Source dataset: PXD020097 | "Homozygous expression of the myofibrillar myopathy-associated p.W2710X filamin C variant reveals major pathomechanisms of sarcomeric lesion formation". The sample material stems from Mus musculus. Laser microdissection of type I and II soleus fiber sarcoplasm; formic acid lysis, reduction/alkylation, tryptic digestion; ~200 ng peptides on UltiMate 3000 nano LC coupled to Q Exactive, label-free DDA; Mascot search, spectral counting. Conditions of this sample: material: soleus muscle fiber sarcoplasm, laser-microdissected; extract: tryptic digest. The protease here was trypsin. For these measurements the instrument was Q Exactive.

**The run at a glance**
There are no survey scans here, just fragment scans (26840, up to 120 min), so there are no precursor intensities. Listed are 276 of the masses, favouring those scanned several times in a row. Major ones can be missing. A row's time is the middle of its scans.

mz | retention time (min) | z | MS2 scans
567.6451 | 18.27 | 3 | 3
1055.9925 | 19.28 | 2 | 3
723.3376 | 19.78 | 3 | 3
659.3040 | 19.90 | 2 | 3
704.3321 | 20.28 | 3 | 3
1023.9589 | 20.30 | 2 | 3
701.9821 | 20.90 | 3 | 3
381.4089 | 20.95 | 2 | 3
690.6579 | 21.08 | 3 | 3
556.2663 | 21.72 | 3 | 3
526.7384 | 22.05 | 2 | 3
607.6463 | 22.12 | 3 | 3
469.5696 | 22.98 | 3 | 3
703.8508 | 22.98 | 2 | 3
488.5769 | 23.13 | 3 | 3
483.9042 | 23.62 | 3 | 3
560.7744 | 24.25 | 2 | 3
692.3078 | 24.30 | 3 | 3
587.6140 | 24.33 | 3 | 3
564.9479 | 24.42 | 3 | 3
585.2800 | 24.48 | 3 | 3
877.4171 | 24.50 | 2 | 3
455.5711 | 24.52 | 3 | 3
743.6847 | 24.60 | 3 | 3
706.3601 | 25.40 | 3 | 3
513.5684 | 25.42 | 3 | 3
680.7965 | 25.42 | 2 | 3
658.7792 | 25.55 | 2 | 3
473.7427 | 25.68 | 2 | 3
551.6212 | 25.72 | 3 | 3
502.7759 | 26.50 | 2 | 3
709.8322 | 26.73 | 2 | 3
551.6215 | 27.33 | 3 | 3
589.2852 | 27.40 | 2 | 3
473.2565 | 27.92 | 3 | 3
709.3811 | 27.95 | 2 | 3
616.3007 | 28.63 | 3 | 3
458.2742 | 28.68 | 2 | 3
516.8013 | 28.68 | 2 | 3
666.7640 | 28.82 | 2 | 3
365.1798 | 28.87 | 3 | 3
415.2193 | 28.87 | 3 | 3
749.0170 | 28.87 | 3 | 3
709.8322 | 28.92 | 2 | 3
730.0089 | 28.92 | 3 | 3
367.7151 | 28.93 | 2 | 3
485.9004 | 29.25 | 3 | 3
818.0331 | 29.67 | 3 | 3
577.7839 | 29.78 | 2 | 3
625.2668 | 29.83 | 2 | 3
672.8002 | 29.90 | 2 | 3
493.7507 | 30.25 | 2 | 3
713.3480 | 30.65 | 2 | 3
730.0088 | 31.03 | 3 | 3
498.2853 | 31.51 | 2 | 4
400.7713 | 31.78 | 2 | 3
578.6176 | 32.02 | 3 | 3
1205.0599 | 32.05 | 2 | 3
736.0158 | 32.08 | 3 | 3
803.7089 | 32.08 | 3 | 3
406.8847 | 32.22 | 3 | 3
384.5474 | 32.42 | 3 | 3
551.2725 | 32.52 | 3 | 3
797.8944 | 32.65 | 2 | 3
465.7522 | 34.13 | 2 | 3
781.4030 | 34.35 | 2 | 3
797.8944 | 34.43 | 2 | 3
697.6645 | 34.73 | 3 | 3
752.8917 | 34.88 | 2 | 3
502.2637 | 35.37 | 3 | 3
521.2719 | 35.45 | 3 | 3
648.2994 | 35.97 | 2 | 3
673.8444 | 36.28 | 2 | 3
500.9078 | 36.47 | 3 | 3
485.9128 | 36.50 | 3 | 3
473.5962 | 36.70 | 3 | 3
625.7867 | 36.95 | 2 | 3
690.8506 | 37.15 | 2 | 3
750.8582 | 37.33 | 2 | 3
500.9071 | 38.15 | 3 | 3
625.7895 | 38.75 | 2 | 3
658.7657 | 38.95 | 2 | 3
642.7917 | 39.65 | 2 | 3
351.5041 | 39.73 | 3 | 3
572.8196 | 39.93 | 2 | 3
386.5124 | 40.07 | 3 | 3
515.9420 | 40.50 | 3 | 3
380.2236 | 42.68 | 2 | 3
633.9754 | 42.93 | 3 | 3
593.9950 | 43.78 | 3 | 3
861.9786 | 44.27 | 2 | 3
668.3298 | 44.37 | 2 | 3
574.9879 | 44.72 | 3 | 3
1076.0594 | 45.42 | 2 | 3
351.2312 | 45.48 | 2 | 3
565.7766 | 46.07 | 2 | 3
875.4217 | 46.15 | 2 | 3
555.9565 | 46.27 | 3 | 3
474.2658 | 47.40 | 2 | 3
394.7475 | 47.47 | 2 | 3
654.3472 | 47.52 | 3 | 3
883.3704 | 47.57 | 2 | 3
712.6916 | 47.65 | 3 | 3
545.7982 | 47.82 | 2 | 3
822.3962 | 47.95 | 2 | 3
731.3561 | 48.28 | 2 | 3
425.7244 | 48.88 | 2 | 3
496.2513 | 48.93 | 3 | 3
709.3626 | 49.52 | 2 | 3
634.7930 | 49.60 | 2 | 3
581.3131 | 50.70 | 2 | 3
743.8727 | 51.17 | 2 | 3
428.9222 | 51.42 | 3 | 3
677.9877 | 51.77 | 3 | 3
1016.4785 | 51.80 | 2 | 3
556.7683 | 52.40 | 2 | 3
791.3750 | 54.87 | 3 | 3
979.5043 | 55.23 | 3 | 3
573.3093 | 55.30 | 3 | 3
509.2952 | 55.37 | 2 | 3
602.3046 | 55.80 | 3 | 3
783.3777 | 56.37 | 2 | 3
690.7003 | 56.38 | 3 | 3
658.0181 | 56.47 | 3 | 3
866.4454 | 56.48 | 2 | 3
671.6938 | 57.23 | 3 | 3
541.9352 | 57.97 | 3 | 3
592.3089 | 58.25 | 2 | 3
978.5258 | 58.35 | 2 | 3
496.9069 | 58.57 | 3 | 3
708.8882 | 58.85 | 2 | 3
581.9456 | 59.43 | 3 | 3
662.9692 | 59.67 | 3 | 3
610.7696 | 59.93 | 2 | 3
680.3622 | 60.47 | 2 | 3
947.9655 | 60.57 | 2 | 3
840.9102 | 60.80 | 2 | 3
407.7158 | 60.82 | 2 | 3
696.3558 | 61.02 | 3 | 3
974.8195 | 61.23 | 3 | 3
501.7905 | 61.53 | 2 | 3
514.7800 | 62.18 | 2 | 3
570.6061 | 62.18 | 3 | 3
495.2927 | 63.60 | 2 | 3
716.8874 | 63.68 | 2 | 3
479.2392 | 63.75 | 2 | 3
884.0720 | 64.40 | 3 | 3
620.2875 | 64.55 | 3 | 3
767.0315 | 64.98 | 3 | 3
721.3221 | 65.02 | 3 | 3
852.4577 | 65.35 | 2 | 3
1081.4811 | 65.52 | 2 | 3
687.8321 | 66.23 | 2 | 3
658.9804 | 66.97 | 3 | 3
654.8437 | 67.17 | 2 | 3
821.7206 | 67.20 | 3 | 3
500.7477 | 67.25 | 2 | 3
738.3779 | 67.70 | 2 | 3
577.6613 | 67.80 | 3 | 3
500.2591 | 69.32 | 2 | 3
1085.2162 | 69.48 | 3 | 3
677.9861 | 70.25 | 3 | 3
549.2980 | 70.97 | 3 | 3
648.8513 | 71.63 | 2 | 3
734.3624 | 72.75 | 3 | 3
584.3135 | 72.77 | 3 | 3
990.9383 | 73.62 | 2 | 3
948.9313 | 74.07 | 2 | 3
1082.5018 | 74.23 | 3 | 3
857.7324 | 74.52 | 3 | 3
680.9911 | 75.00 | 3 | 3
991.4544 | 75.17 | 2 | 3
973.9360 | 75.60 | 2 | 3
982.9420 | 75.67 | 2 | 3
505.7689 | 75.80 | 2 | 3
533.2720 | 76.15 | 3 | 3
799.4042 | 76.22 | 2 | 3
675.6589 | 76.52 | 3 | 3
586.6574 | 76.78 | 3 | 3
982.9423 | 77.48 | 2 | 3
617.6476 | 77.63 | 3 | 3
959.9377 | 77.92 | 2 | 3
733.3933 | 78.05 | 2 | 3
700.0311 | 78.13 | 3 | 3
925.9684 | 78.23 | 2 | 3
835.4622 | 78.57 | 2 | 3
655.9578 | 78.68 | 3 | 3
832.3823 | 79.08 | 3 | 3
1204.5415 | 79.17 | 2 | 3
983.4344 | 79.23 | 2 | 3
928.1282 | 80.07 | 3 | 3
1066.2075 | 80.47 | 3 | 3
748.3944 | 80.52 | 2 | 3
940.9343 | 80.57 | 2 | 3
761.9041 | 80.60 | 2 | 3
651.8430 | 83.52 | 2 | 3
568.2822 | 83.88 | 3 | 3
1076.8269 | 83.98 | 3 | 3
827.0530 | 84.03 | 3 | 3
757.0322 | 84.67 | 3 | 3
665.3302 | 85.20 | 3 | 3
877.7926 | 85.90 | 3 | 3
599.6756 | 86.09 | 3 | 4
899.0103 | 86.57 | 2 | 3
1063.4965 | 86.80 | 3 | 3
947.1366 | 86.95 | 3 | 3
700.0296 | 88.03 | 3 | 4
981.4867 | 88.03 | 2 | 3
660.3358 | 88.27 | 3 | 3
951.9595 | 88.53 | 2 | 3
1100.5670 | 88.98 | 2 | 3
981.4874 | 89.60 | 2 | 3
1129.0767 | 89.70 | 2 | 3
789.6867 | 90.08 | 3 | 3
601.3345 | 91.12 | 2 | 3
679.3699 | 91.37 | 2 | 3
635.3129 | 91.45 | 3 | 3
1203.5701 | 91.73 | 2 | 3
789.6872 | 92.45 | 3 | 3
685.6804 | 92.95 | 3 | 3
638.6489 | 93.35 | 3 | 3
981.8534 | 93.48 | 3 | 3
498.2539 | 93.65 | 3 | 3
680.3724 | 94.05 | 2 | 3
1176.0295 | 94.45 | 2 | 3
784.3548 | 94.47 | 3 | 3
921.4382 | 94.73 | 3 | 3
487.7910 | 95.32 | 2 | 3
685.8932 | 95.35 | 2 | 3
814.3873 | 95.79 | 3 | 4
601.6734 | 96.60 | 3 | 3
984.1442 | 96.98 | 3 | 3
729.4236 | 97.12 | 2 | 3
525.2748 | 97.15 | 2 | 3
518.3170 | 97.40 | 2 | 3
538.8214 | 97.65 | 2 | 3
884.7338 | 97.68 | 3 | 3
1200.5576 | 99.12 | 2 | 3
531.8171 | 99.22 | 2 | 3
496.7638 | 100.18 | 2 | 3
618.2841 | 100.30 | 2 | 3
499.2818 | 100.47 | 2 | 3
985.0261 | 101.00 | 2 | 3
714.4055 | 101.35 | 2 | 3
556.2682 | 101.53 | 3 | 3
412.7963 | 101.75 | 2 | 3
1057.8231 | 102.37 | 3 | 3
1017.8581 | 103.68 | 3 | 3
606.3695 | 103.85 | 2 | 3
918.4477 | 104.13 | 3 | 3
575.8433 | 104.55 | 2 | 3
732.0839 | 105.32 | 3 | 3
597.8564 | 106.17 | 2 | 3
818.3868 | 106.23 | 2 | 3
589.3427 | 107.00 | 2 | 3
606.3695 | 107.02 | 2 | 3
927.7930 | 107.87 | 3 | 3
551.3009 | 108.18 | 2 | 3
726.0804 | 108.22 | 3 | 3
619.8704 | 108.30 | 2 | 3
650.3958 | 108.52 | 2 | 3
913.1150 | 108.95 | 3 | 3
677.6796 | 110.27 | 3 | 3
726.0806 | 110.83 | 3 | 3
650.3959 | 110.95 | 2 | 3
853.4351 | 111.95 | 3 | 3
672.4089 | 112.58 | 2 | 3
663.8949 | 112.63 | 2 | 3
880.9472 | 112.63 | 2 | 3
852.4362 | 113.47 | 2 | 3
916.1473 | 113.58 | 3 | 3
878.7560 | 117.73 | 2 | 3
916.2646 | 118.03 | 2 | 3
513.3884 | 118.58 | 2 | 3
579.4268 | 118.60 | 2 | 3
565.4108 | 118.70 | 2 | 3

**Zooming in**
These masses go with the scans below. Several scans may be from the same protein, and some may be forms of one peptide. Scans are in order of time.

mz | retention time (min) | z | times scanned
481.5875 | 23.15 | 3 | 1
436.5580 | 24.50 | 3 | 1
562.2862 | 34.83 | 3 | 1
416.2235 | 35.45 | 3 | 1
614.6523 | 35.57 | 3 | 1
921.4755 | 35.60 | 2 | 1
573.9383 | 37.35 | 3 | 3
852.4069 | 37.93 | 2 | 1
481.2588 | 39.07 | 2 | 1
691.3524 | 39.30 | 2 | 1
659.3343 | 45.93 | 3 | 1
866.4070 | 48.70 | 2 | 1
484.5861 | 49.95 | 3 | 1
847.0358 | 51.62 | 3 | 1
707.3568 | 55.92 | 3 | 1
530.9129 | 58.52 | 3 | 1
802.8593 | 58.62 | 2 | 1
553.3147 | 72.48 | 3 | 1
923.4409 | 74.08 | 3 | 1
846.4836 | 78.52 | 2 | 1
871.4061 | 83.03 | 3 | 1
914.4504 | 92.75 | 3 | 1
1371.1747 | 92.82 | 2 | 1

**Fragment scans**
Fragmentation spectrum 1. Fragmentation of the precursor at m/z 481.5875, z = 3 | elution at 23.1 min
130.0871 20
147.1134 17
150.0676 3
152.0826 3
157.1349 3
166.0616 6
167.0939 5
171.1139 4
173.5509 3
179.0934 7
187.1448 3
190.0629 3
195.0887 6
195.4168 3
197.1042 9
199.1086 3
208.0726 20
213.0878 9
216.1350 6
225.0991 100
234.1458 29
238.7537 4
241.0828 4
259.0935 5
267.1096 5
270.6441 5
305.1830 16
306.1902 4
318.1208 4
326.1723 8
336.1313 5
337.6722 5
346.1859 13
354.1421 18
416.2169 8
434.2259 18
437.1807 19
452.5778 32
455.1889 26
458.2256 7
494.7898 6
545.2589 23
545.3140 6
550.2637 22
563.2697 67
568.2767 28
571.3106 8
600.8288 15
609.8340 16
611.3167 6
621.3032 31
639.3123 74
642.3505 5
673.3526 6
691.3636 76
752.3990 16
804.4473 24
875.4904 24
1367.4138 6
Hits:
- SHETLAIKEEASK (high, 99%)
Source protein: Titin (Ttn, A2ASS6)
Marked peaks: 130.0871 (y1-NH3); 147.1134 (y1); 197.1042 (a2); 216.1350 (y2-H2O); 225.0991 (b2); 234.1458 (y2); 241.0828 (internal EE-H2O); 259.0935 (internal EE); 267.1096 (internal HE); 305.1830 (y3); 336.1313 (b3-H2O); 337.6722 (y6-NH3^2); 346.1859 (y6^2); 354.1421 (b3); 416.2169 (y4-H2O); 434.2259 (y4); 437.1807 (b4-H2O); 452.5778 (y12^3); 455.1889 (b4); 458.2256 (internal KEEA); 494.7898 (y9^2); 545.2589 (y5-H2O); 545.3140 (y10^2); 550.2637 (b5-H2O); 563.2697 (y5); 568.2767 (b5); 600.8288 (y11-H2O^2); 609.8340 (y11^2); 611.3167 (a6); 621.3032 (b6-H2O); 639.3123 (b6); 673.3526 (y6-H2O); 691.3636 (y6); 752.3990 (b7); 804.4473 (y7); 875.4904 (y8)

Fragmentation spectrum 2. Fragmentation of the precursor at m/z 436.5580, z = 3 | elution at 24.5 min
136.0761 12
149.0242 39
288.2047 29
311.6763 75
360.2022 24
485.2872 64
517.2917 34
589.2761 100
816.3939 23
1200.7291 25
Hits:
- RGYPDPHNVPR (fairly high, 90%)
Source protein: Nidogen-1 (Nid1, P10493)
Marked peaks: 136.0761 (Y immonium); 311.6763 (y5^2); 360.2022 (y6^2); 485.2872 (y4); 589.2761 (b5)

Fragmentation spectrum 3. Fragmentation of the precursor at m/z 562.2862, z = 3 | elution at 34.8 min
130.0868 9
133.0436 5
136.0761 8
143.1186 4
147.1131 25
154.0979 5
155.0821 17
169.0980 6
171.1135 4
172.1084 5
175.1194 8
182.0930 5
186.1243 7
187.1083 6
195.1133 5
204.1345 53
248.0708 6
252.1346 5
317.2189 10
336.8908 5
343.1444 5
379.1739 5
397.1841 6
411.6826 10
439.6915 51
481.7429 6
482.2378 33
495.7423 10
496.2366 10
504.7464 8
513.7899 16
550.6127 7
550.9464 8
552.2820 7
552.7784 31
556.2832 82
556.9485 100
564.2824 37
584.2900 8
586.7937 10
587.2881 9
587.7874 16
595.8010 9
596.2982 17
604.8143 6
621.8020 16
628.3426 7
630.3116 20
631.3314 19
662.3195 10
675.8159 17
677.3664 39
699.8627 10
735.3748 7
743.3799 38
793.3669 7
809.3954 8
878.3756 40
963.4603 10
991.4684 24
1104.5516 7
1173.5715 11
Hits:
- QASHREEGILSC[Carbamidomethyl]IGK (high, 99%)
Source protein: Titin (Ttn, A2ASS6)
Marked peaks: 130.0868 (y1-NH3); 133.0436 (C(cam) immonium); 143.1186 (internal GI-CO); 147.1131 (y1); 171.1135 (internal GI); 172.1084 (a2); 182.0930 (b2-H2O); 186.1243 (y2-H2O); 187.1083 (y2-NH3); 204.1345 (y2); 248.0708 (internal SC[Carbamidomethyl]); 317.2189 (y3); 439.6915 (b8-NH3^2); 495.7423 (b9-H2O^2); 496.2366 (b9-NH3^2); 504.7464 (b9^2); 552.2820 (b10-H2O^2); 552.7784 (b10-NH3^2); 556.2832 (p-H2O^3); 564.2824 (y5); 595.8010 (b11-H2O^2); 596.2982 (b11-NH3^2); 631.3314 (y11^2); 675.8159 (b12-H2O^2); 677.3664 (y6); 699.8627 (y12^2); 743.3799 (y13^2); 878.3756 (b8-NH3); 991.4684 (b9-NH3); 1104.5516 (b10-NH3)

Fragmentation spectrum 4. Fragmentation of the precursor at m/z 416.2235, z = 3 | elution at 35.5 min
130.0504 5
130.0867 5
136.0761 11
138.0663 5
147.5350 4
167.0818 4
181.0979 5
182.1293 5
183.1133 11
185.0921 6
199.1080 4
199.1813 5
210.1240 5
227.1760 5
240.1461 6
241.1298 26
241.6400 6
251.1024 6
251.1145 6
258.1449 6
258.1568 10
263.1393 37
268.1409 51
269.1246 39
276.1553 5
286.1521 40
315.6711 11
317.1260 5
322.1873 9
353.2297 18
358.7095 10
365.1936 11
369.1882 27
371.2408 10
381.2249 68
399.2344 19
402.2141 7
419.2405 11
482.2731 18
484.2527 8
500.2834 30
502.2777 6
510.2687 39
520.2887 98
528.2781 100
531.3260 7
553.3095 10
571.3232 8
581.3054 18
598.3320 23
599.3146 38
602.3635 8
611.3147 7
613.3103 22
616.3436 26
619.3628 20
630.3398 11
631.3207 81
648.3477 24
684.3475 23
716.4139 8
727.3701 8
Hits:
- ERLEAQTRPF (high, 99%)
Source protein: Myosin-7 (Myh7, Q91Z83) (or a close relative)
Marked peaks: 210.1240 (y3^2); 258.1568 (a2); 263.1393 (y2); 268.1409 (b2-H2O); 269.1246 (b2-NH3); 286.1521 (b2); 315.6711 (y5-H2O^2); 371.2408 (a3); 381.2249 (b3-H2O); 399.2344 (b3); 402.2141 (y3-NH3); 419.2405 (y3); 484.2527 (b8-NH3^2); 500.2834 (a4); 502.2777 (y4-H2O); 510.2687 (b4-H2O); 520.2887 (y4); 528.2781 (b4); 571.3232 (a5); 581.3054 (b5-H2O); 599.3146 (b5); 630.3398 (y5-H2O); 631.3207 (y5-NH3); 648.3477 (y5); 727.3701 (b6)

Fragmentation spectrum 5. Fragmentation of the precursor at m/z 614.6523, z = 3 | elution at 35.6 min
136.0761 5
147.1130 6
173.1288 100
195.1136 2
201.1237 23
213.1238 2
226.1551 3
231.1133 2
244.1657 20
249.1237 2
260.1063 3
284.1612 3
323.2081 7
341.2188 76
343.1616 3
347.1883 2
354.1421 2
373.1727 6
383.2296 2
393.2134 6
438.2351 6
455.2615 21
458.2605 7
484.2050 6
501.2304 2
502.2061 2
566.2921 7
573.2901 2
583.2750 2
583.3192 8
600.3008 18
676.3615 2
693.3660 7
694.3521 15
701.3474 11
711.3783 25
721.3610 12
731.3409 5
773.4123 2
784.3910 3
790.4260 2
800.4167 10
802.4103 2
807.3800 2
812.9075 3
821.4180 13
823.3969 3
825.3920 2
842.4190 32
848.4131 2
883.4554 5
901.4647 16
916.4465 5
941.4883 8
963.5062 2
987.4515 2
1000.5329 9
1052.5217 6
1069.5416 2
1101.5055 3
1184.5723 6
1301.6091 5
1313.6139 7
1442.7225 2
Hits:
- TVTVKEDQVMQQNPPK (high, 99%)
Source protein: Myosin-7 (Myh7, Q91Z83)
Marked peaks: 147.1130 (y1); 173.1288 (a2); 195.1136 (internal PP); 201.1237 (b2); 226.1551 (y2-H2O); 244.1657 (y2); 260.1063 (internal MQ); 284.1612 (b3-H2O); 323.2081 (y3-H2O); 341.2188 (y3); 343.1616 (internal DQV); 373.1727 (internal KED); 383.2296 (b4-H2O); 438.2351 (y4-NH3); 455.2615 (y4); 458.2605 (internal TVKE); 501.2304 (internal KEDQ); 502.2061 (internal MQQN); 566.2921 (b10^2); 583.3192 (y5); 694.3521 (b12^2); 711.3783 (y6); 721.3610 (y12^2); 773.4123 (b7); 812.9075 (y14-NH3^2); 821.4180 (y14^2); 825.3920 (y7-NH3); 842.4190 (y7); 883.4554 (b8-H2O); 901.4647 (b8); 941.4883 (y8); 1000.5329 (b9); 1052.5217 (y9-NH3); 1069.5416 (y9); 1184.5723 (y10); 1313.6139 (y11)

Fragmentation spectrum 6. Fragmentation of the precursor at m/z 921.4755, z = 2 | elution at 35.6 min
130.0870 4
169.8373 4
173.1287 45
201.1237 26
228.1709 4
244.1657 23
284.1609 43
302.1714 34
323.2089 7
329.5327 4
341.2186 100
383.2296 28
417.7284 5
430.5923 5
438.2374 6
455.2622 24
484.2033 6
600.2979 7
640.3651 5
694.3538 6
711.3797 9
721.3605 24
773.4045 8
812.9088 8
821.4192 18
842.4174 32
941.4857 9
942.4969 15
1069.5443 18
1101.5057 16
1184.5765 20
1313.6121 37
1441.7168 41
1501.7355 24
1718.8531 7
The same neutral mass as scan 5, at another charge and at about the same time. The peaks in common include scan 5's y6, y7, y8, y9, y10, y11, y12^2 and y14^2.
Hits:
- TVTVKEDQVMQQNPPK (high, 99%)
Source protein: Myosin-7 (Myh7, Q91Z83)
Marked peaks: 130.0870 (y1-NH3); 173.1287 (a2); 201.1237 (b2); 228.1709 (internal VK); 244.1657 (y2); 284.1609 (b3-H2O); 302.1714 (b3); 323.2089 (y3-H2O); 341.2186 (y3); 383.2296 (b4-H2O); 438.2374 (y4-NH3); 455.2622 (y4); 640.3651 (b6-H2O); 694.3538 (b12^2); 711.3797 (y6); 721.3605 (y12^2); 773.4045 (b7); 812.9088 (y14-NH3^2); 821.4192 (y14^2); 842.4174 (y7); 941.4857 (y8); 1069.5443 (y9); 1184.5765 (y10); 1313.6121 (y11); 1441.7168 (y12); 1501.7355 (b13)

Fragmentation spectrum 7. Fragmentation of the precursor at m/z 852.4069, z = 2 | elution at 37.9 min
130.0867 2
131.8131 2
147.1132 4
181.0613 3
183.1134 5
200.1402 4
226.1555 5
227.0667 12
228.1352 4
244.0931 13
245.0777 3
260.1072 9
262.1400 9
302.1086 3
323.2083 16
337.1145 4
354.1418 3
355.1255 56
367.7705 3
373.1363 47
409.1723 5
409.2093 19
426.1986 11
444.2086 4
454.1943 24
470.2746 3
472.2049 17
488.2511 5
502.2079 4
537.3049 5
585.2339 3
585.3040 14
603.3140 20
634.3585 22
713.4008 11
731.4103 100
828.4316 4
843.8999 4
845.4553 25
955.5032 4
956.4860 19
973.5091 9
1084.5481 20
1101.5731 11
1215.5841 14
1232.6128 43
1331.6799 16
Hits:
- EDQVMQQNPPKFDK (high, 99%)
Source protein: Myosin-7 (Myh7, Q91Z83) (or a close relative)
Marked peaks: 130.0867 (y1-NH3); 147.1132 (y1); 200.1402 (internal QV-CO); 226.1555 (internal PK); 227.0667 (b2-H2O); 228.1352 (internal QV); 244.0931 (internal DQ); 245.0777 (b2); 260.1072 (internal MQ); 262.1400 (y2); 323.2083 (internal PPK); 355.1255 (b3-H2O); 373.1363 (b3); 409.2093 (y3); 444.2086 (a4); 454.1943 (b4-H2O); 470.2746 (internal PPKF); 472.2049 (b4); 488.2511 (internal PKFD); 502.2079 (internal MQQN); 537.3049 (y4); 585.2339 (b5-H2O); 585.3040 (internal PPKFD); 634.3585 (y5); 713.4008 (y6-H2O); 731.4103 (y6); 828.4316 (y7-NH3); 843.8999 (p-NH3^2); 845.4553 (y7); 955.5032 (y8-H2O); 956.4860 (y8-NH3); 973.5091 (y8); 1084.5481 (y9-NH3); 1101.5731 (y9); 1215.5841 (y10-NH3); 1232.6128 (y10); 1331.6799 (y11)

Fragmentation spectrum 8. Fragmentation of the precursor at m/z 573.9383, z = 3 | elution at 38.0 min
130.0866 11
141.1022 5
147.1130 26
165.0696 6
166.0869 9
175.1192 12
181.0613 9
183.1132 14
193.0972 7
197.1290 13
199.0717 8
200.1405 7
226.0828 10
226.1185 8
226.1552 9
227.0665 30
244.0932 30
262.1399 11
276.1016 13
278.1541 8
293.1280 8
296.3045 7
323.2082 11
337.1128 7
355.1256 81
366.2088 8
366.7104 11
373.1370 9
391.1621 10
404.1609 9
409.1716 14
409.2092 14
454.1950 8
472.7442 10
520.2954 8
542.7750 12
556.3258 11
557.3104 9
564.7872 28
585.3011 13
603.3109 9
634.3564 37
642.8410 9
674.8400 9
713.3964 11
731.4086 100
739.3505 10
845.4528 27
Relative to scan 7, the neutral mass is about 15.99 Da heavier. Shared peaks include that scan's b3, y1, y2, y3, y5, y6 and y7.
Hits:
- EDQVM[Oxidation]QQNPPKFDK (high, 99%)
Source protein: Myosin-7 (Myh7, Q91Z83) (or a close relative)
Marked peaks: 130.0866 (y1-NH3); 147.1130 (y1); 226.1552 (internal PK); 227.0665 (b2-H2O); 244.0932 (internal DQ); 262.1399 (y2); 276.1016 (internal M[Oxidation]Q); 323.2082 (internal PPK); 355.1256 (b3-H2O); 366.2088 (y6^2); 373.1370 (b3); 404.1609 (internal M[Oxidation]QQ); 409.2092 (y3); 454.1950 (b4-H2O); 542.7750 (y9-NH3^2); 585.3011 (internal PPKFD); 634.3564 (y5); 713.3964 (y6-H2O); 731.4086 (y6); 845.4528 (y7)

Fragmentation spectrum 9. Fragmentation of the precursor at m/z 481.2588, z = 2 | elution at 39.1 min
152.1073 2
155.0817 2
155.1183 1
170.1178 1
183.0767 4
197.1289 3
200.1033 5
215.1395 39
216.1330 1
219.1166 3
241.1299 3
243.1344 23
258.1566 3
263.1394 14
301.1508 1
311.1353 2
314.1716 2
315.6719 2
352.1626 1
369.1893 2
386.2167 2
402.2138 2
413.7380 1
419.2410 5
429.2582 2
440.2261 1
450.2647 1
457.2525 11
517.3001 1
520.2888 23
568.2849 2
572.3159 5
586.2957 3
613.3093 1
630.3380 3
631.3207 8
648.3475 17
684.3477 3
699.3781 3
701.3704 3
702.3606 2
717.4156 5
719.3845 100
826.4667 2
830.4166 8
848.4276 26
Compared with scan 4, this peptide measures about 285.15 Da lighter. Recurring here: scan 4's y2, y3, y4 and y5. Moved by the same mass: scan 4's b4 to 243.1344 (b2 here), b5 to 314.1716 (b3 here).
Hits:
- LEAQTRPF (high, 99%)
Source protein: Myosin-7 (Myh7, Q91Z83) (or a close relative)
Marked peaks: 200.1033 (internal AQ); 215.1395 (a2); 243.1344 (b2); 258.1566 (internal TR); 263.1394 (y2); 301.1508 (internal AQT); 314.1716 (b3); 315.6719 (y5-H2O^2); 386.2167 (internal QTR); 402.2138 (y3-NH3); 419.2410 (y3); 457.2525 (internal AQTR); 520.2888 (y4); 630.3380 (y5-H2O); 631.3207 (y5-NH3); 648.3475 (y5); 699.3781 (b6); 701.3704 (y6-H2O); 702.3606 (y6-NH3); 719.3845 (y6); 830.4166 (y7-H2O); 848.4276 (y7)

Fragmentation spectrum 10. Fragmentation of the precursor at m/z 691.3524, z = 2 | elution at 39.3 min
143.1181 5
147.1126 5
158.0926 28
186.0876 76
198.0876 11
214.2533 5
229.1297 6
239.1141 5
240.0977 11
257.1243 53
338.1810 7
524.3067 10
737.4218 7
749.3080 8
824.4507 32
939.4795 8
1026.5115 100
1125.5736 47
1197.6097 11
Hits:
- NAAVSDSGK[Formyl]YTIK (fairly high, 90%)
Source protein: Titin (Ttn, A2ASS6)
Marked peaks: 147.1126 (y1); 158.0926 (a2); 186.0876 (b2); 229.1297 (a3); 239.1141 (b3-H2O); 240.0977 (b3-NH3); 257.1243 (b3); 338.1810 (b4-H2O); 524.3067 (y4); 737.4218 (y6); 824.4507 (y7); 939.4795 (y8); 1026.5115 (y9); 1125.5736 (y10)

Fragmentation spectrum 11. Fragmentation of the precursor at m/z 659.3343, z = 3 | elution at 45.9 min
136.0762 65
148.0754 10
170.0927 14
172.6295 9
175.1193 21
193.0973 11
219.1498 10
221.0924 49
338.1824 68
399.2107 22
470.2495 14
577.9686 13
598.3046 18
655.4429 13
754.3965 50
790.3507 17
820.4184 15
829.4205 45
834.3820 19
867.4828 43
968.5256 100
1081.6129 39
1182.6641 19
Hits:
- YGVSGSDQTLTIK[Formyl]QASHR (fairly high, 90%)
Source protein: Titin (Ttn, A2ASS6)
Marked peaks: 136.0762 (Y immonium); 175.1193 (y1); 193.0973 (a2); 221.0924 (b2); 399.2107 (y3); 470.2495 (y4); 598.3046 (y5); 754.3965 (y6); 867.4828 (y7); 968.5256 (y8); 1081.6129 (y9); 1182.6641 (y10)

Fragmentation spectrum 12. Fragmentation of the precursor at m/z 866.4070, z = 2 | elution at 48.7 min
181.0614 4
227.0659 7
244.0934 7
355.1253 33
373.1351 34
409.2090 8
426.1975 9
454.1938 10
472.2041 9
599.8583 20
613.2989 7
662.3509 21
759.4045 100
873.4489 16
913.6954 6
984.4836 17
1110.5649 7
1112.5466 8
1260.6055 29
Hits:
- EDQVMQQNPPK[Formyl]FDK (low, 40%)
Source protein: Myosin-7 (Myh7, Q91Z83) (or a close relative), if the peptide is right
Marked peaks: 227.0659 (b2-H2O); 244.0934 (internal DQ); 355.1253 (b3-H2O); 373.1351 (b3); 409.2090 (y3); 454.1938 (b4-H2O); 472.2041 (b4); 613.2989 (internal PPK[Formyl]FD); 662.3509 (y5); 759.4045 (y6); 873.4489 (y7); 984.4836 (y8-NH3); 1112.5466 (y9-NH3); 1260.6055 (y10)

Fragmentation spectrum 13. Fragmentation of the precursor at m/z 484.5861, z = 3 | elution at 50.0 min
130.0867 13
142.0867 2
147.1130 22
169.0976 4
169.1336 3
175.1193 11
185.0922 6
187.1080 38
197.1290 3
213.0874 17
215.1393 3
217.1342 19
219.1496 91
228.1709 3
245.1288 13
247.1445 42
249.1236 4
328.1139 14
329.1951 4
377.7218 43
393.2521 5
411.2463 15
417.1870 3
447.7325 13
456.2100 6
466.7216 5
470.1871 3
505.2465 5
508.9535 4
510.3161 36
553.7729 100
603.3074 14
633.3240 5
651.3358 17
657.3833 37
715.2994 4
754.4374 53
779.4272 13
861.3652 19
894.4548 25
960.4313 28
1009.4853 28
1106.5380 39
Hits:
- VFVPDDKEEFVK (high, 99%)
Source protein: Myosin-7 (Myh7, Q91Z83)
Marked peaks: 130.0867 (y1-NH3); 147.1130 (y1); 185.0922 (internal PD-CO); 197.1290 (y3^2); 213.0874 (internal PD); 219.1496 (a2); 228.1709 (y2-H2O); 247.1445 (b2); 328.1139 (internal PDD); 393.2521 (y3); 447.7325 (y7^2); 456.2100 (internal PDDK); 505.2465 (y8^2); 553.7729 (y9^2); 603.3074 (y10^2); 633.3240 (y5-H2O); 651.3358 (y5); 779.4272 (y6); 894.4548 (y7); 1009.4853 (y8); 1106.5380 (y9)

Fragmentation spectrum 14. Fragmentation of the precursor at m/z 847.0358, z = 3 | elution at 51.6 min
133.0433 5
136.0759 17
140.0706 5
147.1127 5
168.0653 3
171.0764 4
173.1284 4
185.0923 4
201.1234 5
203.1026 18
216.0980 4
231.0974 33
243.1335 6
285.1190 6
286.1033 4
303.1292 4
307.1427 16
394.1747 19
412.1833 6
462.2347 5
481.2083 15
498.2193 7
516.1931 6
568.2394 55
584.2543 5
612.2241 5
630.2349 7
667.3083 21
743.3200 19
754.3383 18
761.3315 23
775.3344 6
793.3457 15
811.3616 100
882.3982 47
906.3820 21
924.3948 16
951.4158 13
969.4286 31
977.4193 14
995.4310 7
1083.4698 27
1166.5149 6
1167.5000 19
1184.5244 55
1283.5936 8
Hits:
- TETSDGGLYAC[Carbamidomethyl]TVTNSAGSVSSSC[Carbamidomethyl]K (high, 99%)
Source protein: Titin (Ttn, A2ASS6)
Marked peaks: 133.0433 (C(cam) immonium); 136.0759 (Y immonium); 147.1127 (y1); 173.1284 (internal TV-CO); 201.1234 (internal TV); 203.1026 (a2); 216.0980 (internal TN); 231.0974 (b2); 285.1190 (internal TNS-H2O); 303.1292 (internal TNS); 307.1427 (y2); 394.1747 (y3); 481.2083 (y4); 516.1931 (b5-H2O); 568.2394 (y5); 584.2543 (y12-NH3^2); 630.2349 (b7-H2O); 667.3083 (y6); 743.3200 (b8-H2O); 754.3383 (y7); 761.3315 (b8); 793.3457 (y8-H2O); 811.3616 (y8); 882.3982 (y9); 906.3820 (b9-H2O); 924.3948 (b9); 951.4158 (y10-H2O); 969.4286 (y10); 977.4193 (b10-H2O); 995.4310 (b10); 1083.4698 (y11); 1166.5149 (y12-H2O); 1167.5000 (y12-NH3); 1184.5244 (y12); 1283.5936 (y13)

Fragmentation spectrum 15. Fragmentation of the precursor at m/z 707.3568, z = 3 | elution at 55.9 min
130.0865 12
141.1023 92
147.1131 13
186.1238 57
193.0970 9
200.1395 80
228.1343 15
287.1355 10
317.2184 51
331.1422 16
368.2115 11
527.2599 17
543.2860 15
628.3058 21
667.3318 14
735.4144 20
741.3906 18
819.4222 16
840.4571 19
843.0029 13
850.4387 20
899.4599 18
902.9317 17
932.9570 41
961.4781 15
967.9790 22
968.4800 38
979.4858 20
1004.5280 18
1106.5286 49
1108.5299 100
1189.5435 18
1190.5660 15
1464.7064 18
Hits:
- [Carbamidomethyl]-KAGTQIENIEEDFRDGLK (fairly high, 85%)
- K[Carbamidomethyl]AGTQIENIEEDFRDGLK (very low, 5%)
Source protein: Alpha-actinin-1 (Actn1, Q7TPR4)
Marked peaks, assuming the first: 130.0865 (y1-NH3); 147.1131 (y1); 186.1238 (b1); 200.1395 (internal NI-CO); 228.1343 (internal NI); 287.1355 (internal GTQ); 317.2184 (y3); 368.2115 (y6^2); 543.2860 (b5); 735.4144 (y6); 850.4387 (y7); 899.4599 (b8); 961.4781 (y8-H2O); 967.9790 (y17^2); 968.4800 (y17^2 isotope); 979.4858 (y8); 1108.5299 (y9); 1464.7064 (y12)

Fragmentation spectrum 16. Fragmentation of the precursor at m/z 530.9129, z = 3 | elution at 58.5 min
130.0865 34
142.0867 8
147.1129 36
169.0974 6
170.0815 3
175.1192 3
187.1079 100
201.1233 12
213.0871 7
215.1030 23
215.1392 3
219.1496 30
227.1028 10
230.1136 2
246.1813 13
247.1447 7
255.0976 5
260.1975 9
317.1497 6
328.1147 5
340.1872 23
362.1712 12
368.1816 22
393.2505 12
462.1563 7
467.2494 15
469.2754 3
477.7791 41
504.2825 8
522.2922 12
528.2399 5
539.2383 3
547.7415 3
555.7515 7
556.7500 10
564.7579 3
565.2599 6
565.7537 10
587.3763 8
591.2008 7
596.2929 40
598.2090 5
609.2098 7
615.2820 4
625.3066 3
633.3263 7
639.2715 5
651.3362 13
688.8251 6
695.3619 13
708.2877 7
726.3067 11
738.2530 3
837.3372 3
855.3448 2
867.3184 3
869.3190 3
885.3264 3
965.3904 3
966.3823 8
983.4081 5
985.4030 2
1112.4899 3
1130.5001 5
Against scan 13, this peptide measures about 138.98 Da heavier. Shared peaks include that scan's y1, y3 and y5.
Hits:
- DVFVPDDKEEFVK + an aluminium ion in place of three protons (+23.958 Da) (site open) (fairly high, 90%)
Source protein: Myosin-7 (Myh7, Q91Z83)
Marked peaks: 130.0865 (y1-NH3); 147.1129 (y1); 187.1079 (a2); 215.1030 (b2); 219.1496 (internal VF-CO); 246.1813 (y2); 247.1447 (internal VF); 362.1712 (b3); 393.2505 (y3); 504.2825 (y4-H2O); 522.2922 (y4); 556.7500 (y9-H2O^2); 565.7537 (y9^2); 609.2098 (internal PD[Cation:Al]DKE); 615.2820 (y10^2); 633.3263 (y5-H2O); 651.3362 (y5); 688.8251 (y11^2); 738.2530 (internal PD[Cation:Al]DKEE); 1112.4899 (y9-H2O); 1130.5001 (y9)

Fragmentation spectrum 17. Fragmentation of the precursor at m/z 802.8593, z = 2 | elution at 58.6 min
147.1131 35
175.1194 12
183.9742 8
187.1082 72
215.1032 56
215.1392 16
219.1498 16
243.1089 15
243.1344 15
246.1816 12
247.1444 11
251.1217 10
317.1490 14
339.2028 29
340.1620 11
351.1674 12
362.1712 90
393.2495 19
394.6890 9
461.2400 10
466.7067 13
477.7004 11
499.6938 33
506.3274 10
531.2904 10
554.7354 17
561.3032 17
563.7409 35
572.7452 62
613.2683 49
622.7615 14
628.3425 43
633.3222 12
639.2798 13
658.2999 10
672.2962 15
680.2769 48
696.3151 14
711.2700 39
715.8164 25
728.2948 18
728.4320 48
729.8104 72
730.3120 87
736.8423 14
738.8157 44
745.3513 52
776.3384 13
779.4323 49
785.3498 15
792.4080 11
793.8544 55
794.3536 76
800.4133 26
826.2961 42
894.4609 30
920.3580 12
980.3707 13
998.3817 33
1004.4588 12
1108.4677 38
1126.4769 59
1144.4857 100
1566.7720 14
Compared with scan 16, the neutral mass is about 13.99 Da heavier. Recurring here: that scan's b2, b3, y1, y2 and y3. Moved by the same mass, divided by the ion's charge: scan 16's y9 to 1144.4857, y9^2 to 572.7452.
Hits:
- DVFVPDDKEEFVK and a calcium ion in place of two protons (+37.947 Da), position not fixed by the fragments (fairly high, 90%)
Source protein: Myosin-7 (Myh7, Q91Z83)
Marked peaks: 147.1131 (y1); 187.1082 (a2); 215.1032 (b2); 219.1498 (internal VF-CO); 246.1816 (y2); 247.1444 (internal VF); 362.1712 (b3); 393.2495 (y3); 461.2400 (b4); 477.7004 (b8^2); 563.7409 (y9-H2O^2); 572.7452 (y9^2); 633.3222 (y5-H2O); 680.2769 (b11^2); 711.2700 (b6); 729.8104 (b12^2); 730.3120 (b12^2 isotope); 736.8423 (y12-NH3^2); 745.3513 (y12^2); 779.4323 (y6); 793.8544 (p-H2O^2); 794.3536 (p-NH3^2); 826.2961 (b7); 894.4609 (y7); 1126.4769 (y9-H2O); 1144.4857 (y9)

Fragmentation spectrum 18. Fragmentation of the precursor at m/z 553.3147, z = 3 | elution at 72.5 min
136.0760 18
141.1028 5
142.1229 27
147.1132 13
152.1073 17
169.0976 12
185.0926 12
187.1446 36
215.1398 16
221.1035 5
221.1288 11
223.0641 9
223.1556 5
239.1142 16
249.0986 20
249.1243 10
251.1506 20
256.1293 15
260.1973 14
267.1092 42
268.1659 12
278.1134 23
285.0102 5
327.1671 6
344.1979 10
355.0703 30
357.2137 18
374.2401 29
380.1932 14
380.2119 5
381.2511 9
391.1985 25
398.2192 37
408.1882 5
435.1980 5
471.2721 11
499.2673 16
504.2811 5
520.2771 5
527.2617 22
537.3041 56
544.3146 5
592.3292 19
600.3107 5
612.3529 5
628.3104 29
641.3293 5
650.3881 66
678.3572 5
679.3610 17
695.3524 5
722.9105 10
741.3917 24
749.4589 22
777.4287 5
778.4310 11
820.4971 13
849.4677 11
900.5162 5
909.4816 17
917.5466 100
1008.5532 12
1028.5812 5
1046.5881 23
Hits:
- LTFLHEPAVLYNLK (high, 99%)
Source protein: Myosin-7 (Myh7, Q91Z83) (or a close relative)
Marked peaks: 136.0760 (Y immonium); 141.1028 (internal PA-CO); 147.1132 (y1); 169.0976 (internal PA); 187.1446 (a2); 215.1398 (b2); 221.1288 (internal TF-CO); 223.1556 (internal LH-CO); 239.1142 (internal HE-CO); 249.0986 (internal HE-H2O); 249.1243 (internal TF); 251.1506 (internal LH); 260.1973 (y2); 267.1092 (internal HE); 268.1659 (internal PAV); 278.1134 (internal YN); 344.1979 (b3-H2O); 357.2137 (y3-NH3); 374.2401 (y3); 380.1932 (internal LHE); 381.2511 (internal PAVL); 391.1985 (internal LYN); 398.2192 (internal FLH); 435.1980 (internal HEPA); 499.2673 (internal TFLH); 504.2811 (internal LYNL); 520.2771 (y4-NH3); 527.2617 (internal FLHE); 537.3041 (y4); 544.3146 (internal PAVLY); 592.3292 (y10^2); 612.3529 (b5); 650.3881 (y5); 741.3917 (b6); 749.4589 (y6); 820.4971 (y7); 900.5162 (y8-NH3); 909.4816 (b8); 917.5466 (y8); 1008.5532 (b9); 1028.5812 (y9-H2O); 1046.5881 (y9)

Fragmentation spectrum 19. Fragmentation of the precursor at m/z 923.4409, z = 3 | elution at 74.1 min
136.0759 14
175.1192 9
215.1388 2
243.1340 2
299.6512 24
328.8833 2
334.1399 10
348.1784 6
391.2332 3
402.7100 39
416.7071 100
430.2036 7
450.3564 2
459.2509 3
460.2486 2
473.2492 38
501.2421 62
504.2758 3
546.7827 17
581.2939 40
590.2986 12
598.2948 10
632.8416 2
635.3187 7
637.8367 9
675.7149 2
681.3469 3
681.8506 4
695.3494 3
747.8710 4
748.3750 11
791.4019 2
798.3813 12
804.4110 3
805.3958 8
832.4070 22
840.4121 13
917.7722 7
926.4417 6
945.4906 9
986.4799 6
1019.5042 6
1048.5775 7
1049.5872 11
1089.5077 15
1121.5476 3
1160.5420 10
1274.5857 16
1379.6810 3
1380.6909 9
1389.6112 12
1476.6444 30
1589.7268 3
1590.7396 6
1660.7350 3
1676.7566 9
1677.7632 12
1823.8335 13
Hits:
- [Carbamidomethyl]-RSEAPPHIFSISDNAYQYMLTDR (medium, 65%)
Source protein: Myosin-7 (Myh7, Q91Z83) (or a close relative), if the peptide is right
Marked peaks: 136.0759 (Y immonium); 175.1192 (y1); 215.1388 (internal LT); 299.6512 (b5^2); 348.1784 (b6^2); 416.7071 (b7^2); 430.2036 (b3); 473.2492 (b8^2); 501.2421 (b4); 504.2758 (y4); 546.7827 (b9^2); 581.2939 (b10-H2O^2); 590.2986 (b10^2); 598.2948 (b5); 635.3187 (y5); 637.8367 (b11-H2O^2); 681.3469 (b12-H2O^2); 681.8506 (b12-NH3^2); 695.3494 (b6); 747.8710 (b13^2); 798.3813 (y6); 804.4110 (a7); 832.4070 (b7); 840.4121 (b15^2); 917.7722 (p-NH3^3); 926.4417 (y7); 945.4906 (b8); 1089.5077 (y8); 1160.5420 (y9); 1274.5857 (y10); 1389.6112 (y11); 1476.6444 (y12); 1589.7268 (y13); 1590.7396 (y13 isotope); 1676.7566 (y14); 1677.7632 (y14 isotope); 1823.8335 (y15)

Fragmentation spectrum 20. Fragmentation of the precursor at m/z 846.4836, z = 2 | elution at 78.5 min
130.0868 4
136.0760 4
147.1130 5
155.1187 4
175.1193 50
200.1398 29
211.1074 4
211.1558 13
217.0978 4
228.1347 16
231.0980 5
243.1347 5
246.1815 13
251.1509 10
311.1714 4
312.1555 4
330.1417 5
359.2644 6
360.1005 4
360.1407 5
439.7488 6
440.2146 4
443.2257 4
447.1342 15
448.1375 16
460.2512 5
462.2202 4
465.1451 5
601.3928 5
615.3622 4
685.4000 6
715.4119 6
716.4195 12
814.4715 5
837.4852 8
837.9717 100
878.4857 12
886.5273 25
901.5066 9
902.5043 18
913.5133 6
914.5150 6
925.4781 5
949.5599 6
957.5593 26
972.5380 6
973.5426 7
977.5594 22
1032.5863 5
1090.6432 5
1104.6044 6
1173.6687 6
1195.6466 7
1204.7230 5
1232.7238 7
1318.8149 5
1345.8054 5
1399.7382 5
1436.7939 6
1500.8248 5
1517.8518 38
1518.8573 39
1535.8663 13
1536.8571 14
Hits:
- RVIQYFAVIAAIGDR (high, 99%)
Source protein: Myosin-7 (Myh7, Q91Z83)
Marked peaks: 136.0760 (Y immonium); 175.1193 (y1); 330.1417 (y3-NH3); 439.7488 (b7^2); 443.2257 (y4-NH3); 460.2512 (y4); 715.4119 (y7); 837.4852 (p-H2O^2); 837.9717 (p-NH3^2); 878.4857 (b7); 949.5599 (a8); 977.5594 (b8); 1032.5863 (y10); 1090.6432 (b9); 1195.6466 (y11); 1204.7230 (a11); 1232.7238 (b11); 1345.8054 (b12); 1436.7939 (y13); 1500.8248 (b14-NH3); 1517.8518 (b14); 1518.8573 (b14 isotope); 1535.8663 (y14); 1536.8571 (y14 isotope)
Further peaks fit a co-eluting peptide: NLTEEM[Oxidation]AGLDEIIVK (2+, m/z 845.93): 147.1130 (y1); 228.1347 (b2); 246.1815 (y2); 359.2644 (y3); 601.3928 (y5); 716.4195 (y6); 886.5273 (y8); 957.5593 (y9); 1104.6044 (y10)

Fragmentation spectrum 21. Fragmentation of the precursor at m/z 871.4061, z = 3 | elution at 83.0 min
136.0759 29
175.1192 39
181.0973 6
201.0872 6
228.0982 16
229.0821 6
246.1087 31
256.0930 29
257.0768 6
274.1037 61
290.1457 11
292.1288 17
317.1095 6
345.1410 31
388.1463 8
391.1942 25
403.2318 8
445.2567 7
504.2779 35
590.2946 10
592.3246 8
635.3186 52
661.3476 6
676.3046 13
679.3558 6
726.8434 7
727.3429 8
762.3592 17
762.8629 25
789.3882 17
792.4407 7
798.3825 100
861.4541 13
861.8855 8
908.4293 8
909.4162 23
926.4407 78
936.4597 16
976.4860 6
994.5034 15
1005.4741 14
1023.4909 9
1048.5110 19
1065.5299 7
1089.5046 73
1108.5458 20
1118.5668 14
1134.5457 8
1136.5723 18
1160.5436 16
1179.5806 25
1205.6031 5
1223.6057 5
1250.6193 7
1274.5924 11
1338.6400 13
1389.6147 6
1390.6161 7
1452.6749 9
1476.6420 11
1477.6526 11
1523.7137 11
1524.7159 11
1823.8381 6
Hits:
- SE[Carbamidomethyl]APPHIFSISDNAYQYMLTDR (very low, 35%)
- [Carbamidomethyl]-SEAPPHIFSISDNAYQYMLTDR (very low, 30%)
Source protein: Myosin-7 (Myh7, Q91Z83) (or a close relative), if the peptide is right
Marked peaks, assuming the first: 136.0759 (Y immonium); 175.1192 (y1); 246.1087 (a2); 256.0930 (b2-H2O); 274.1037 (b2); 290.1457 (y2); 292.1288 (internal YQ); 317.1095 (internal SDN); 345.1410 (b3); 388.1463 (internal SDNA); 391.1942 (y3); 445.2567 (internal PPHI); 504.2779 (y4); 592.3246 (internal PPHIF); 635.3186 (y5); 676.3046 (b6); 679.3558 (internal PPHIFS); 726.8434 (b13^2); 727.3429 (b13^2 isotope); 762.3592 (b14^2); 762.8629 (b14^2 isotope); 789.3882 (b7); 798.3825 (y6); 908.4293 (y7-H2O); 909.4162 (y7-NH3); 926.4407 (y7); 936.4597 (b8); 1005.4741 (b9-H2O); 1023.4909 (b9); 1089.5046 (y8); 1118.5668 (b10-H2O); 1134.5457 (y19^2); 1136.5723 (b10); 1160.5436 (y9); 1205.6031 (b11-H2O); 1223.6057 (b11); 1274.5924 (y10); 1338.6400 (b12); 1389.6147 (y11); 1390.6161 (y11 isotope); 1452.6749 (b13); 1476.6420 (y12); 1477.6526 (y12 isotope); 1523.7137 (b14); 1524.7159 (b14 isotope); 1823.8381 (y15)

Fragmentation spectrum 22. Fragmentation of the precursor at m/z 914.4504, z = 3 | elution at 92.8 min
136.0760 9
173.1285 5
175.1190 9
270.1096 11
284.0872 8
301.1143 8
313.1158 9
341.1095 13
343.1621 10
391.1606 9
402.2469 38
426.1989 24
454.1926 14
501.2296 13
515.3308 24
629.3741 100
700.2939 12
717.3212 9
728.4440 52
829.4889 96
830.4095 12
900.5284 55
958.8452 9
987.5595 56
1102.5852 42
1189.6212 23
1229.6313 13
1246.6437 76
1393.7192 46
Hits:
- QDGGLYTLSLGNEFGSDSATVNINIR (high, 99%)
Source protein: Titin (Ttn, A2ASS6)
Marked peaks: 136.0760 (Y immonium); 175.1190 (y1); 284.0872 (b3-NH3); 301.1143 (b3); 341.1095 (b4-NH3); 343.1621 (internal DGGL); 391.1606 (internal NEF); 402.2469 (y3); 454.1926 (b5-NH3); 515.3308 (y4); 629.3741 (y5); 717.3212 (b7-H2O); 728.4440 (y6); 829.4889 (y7); 830.4095 (b8-H2O); 900.5284 (y8); 987.5595 (y9); 1102.5852 (y10); 1189.6212 (y11); 1246.6437 (y12); 1393.7192 (y13)

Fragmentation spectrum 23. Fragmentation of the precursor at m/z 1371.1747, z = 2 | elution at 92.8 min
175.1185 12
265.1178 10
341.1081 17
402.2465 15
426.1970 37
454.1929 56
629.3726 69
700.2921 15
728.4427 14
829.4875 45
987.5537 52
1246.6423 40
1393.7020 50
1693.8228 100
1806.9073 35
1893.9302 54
The same neutral mass as scan 22, at another charge and at about the same time. The peaks in common include scan 22's y1, y3, y5, y6, y7, y9, y12 and y13.
Hits:
- QDGGLYTLSLGNEFGSDSATVNINIR (fairly high, 90%)
Source protein: Titin (Ttn, A2ASS6)
Marked peaks: 175.1185 (y1); 265.1178 (internal YT); 341.1081 (b4-NH3); 402.2465 (y3); 454.1929 (b5-NH3); 629.3726 (y5); 728.4427 (y6); 829.4875 (y7); 987.5537 (y9); 1246.6423 (y12); 1393.7020 (y13); 1693.8228 (y16); 1806.9073 (y17); 1893.9302 (y18)

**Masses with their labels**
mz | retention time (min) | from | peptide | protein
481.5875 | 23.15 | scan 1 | SHETLAIKEEASK | Ttn
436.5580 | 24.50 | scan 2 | RGYPDPHNVPR | Nid1
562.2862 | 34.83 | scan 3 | QASHREEGILSC[Carbamidomethyl]IGK | Ttn
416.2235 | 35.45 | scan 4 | ERLEAQTRPF | Myh7 (or a close relative)
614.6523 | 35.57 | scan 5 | TVTVKEDQVMQQNPPK | Myh7
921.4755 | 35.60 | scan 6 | TVTVKEDQVMQQNPPK | Myh7
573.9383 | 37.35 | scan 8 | EDQVM[Oxidation]QQNPPKFDK | Myh7 (or a close relative)
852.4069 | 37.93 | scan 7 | EDQVMQQNPPKFDK | Myh7 (or a close relative)
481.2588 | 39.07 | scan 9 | LEAQTRPF | Myh7 (or a close relative)
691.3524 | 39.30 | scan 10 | NAAVSDSGK[Formyl]YTIK | Ttn
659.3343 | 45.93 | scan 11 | YGVSGSDQTLTIK[Formyl]QASHR | Ttn
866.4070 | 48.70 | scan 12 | EDQVMQQNPPK[Formyl]FDK (only a guess) | Myh7 (or a close relative), if the peptide is right
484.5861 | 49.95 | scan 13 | VFVPDDKEEFVK | Myh7
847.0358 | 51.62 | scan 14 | TETSDGGLYAC[Carbamidomethyl]TVTNSAGSVSSSC[Carbamidomethyl]K | Ttn
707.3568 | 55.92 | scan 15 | [Carbamidomethyl]-KAGTQIENIEEDFRDGLK (site uncertain) | Actn1
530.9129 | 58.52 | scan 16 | DVFVPDDKEEFVK + an aluminium ion in place of three protons (+23.958 Da) (site open) | Myh7
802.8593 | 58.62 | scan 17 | DVFVPDDKEEFVK with a calcium ion in place of two protons (+37.947 Da) (unlocalised) | Myh7
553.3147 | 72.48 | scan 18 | LTFLHEPAVLYNLK | Myh7 (or a close relative)
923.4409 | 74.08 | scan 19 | [Carbamidomethyl]-RSEAPPHIFSISDNAYQYMLTDR (uncertain) | Myh7 (or a close relative), if the peptide is right
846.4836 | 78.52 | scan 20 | RVIQYFAVIAAIGDR | Myh7
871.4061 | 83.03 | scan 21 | SE[Carbamidomethyl]APPHIFSISDNAYQYMLTDR (only a guess) | Myh7 (or a close relative), if the peptide is right
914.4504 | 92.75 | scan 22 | QDGGLYTLSLGNEFGSDSATVNINIR | Ttn
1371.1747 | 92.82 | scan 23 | QDGGLYTLSLGNEFGSDSATVNINIR | Ttn

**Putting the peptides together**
- Scans 1, 3, 10, 11, 14, 22 and 23: 6 peptides of Titin (Ttn, A2ASS6). These scans cover residues 34703-34727, 34778-34790, 34874-34901, 34984-34996 and 35186-35211 of its 35213 residues.
- Scans 4, 5, 6, 7, 8, 9, 13, 16, 17, 18 and 20: 8 peptides of Myosin-7 (Myh7, Q91Z83). These scans cover residues 22-31, 36-48, 68-86, 93-106 and 190-204 of its 1935 residues. 4 of the peptides could also come from a close relative. Scans 12, 19 and 21 may belong here too.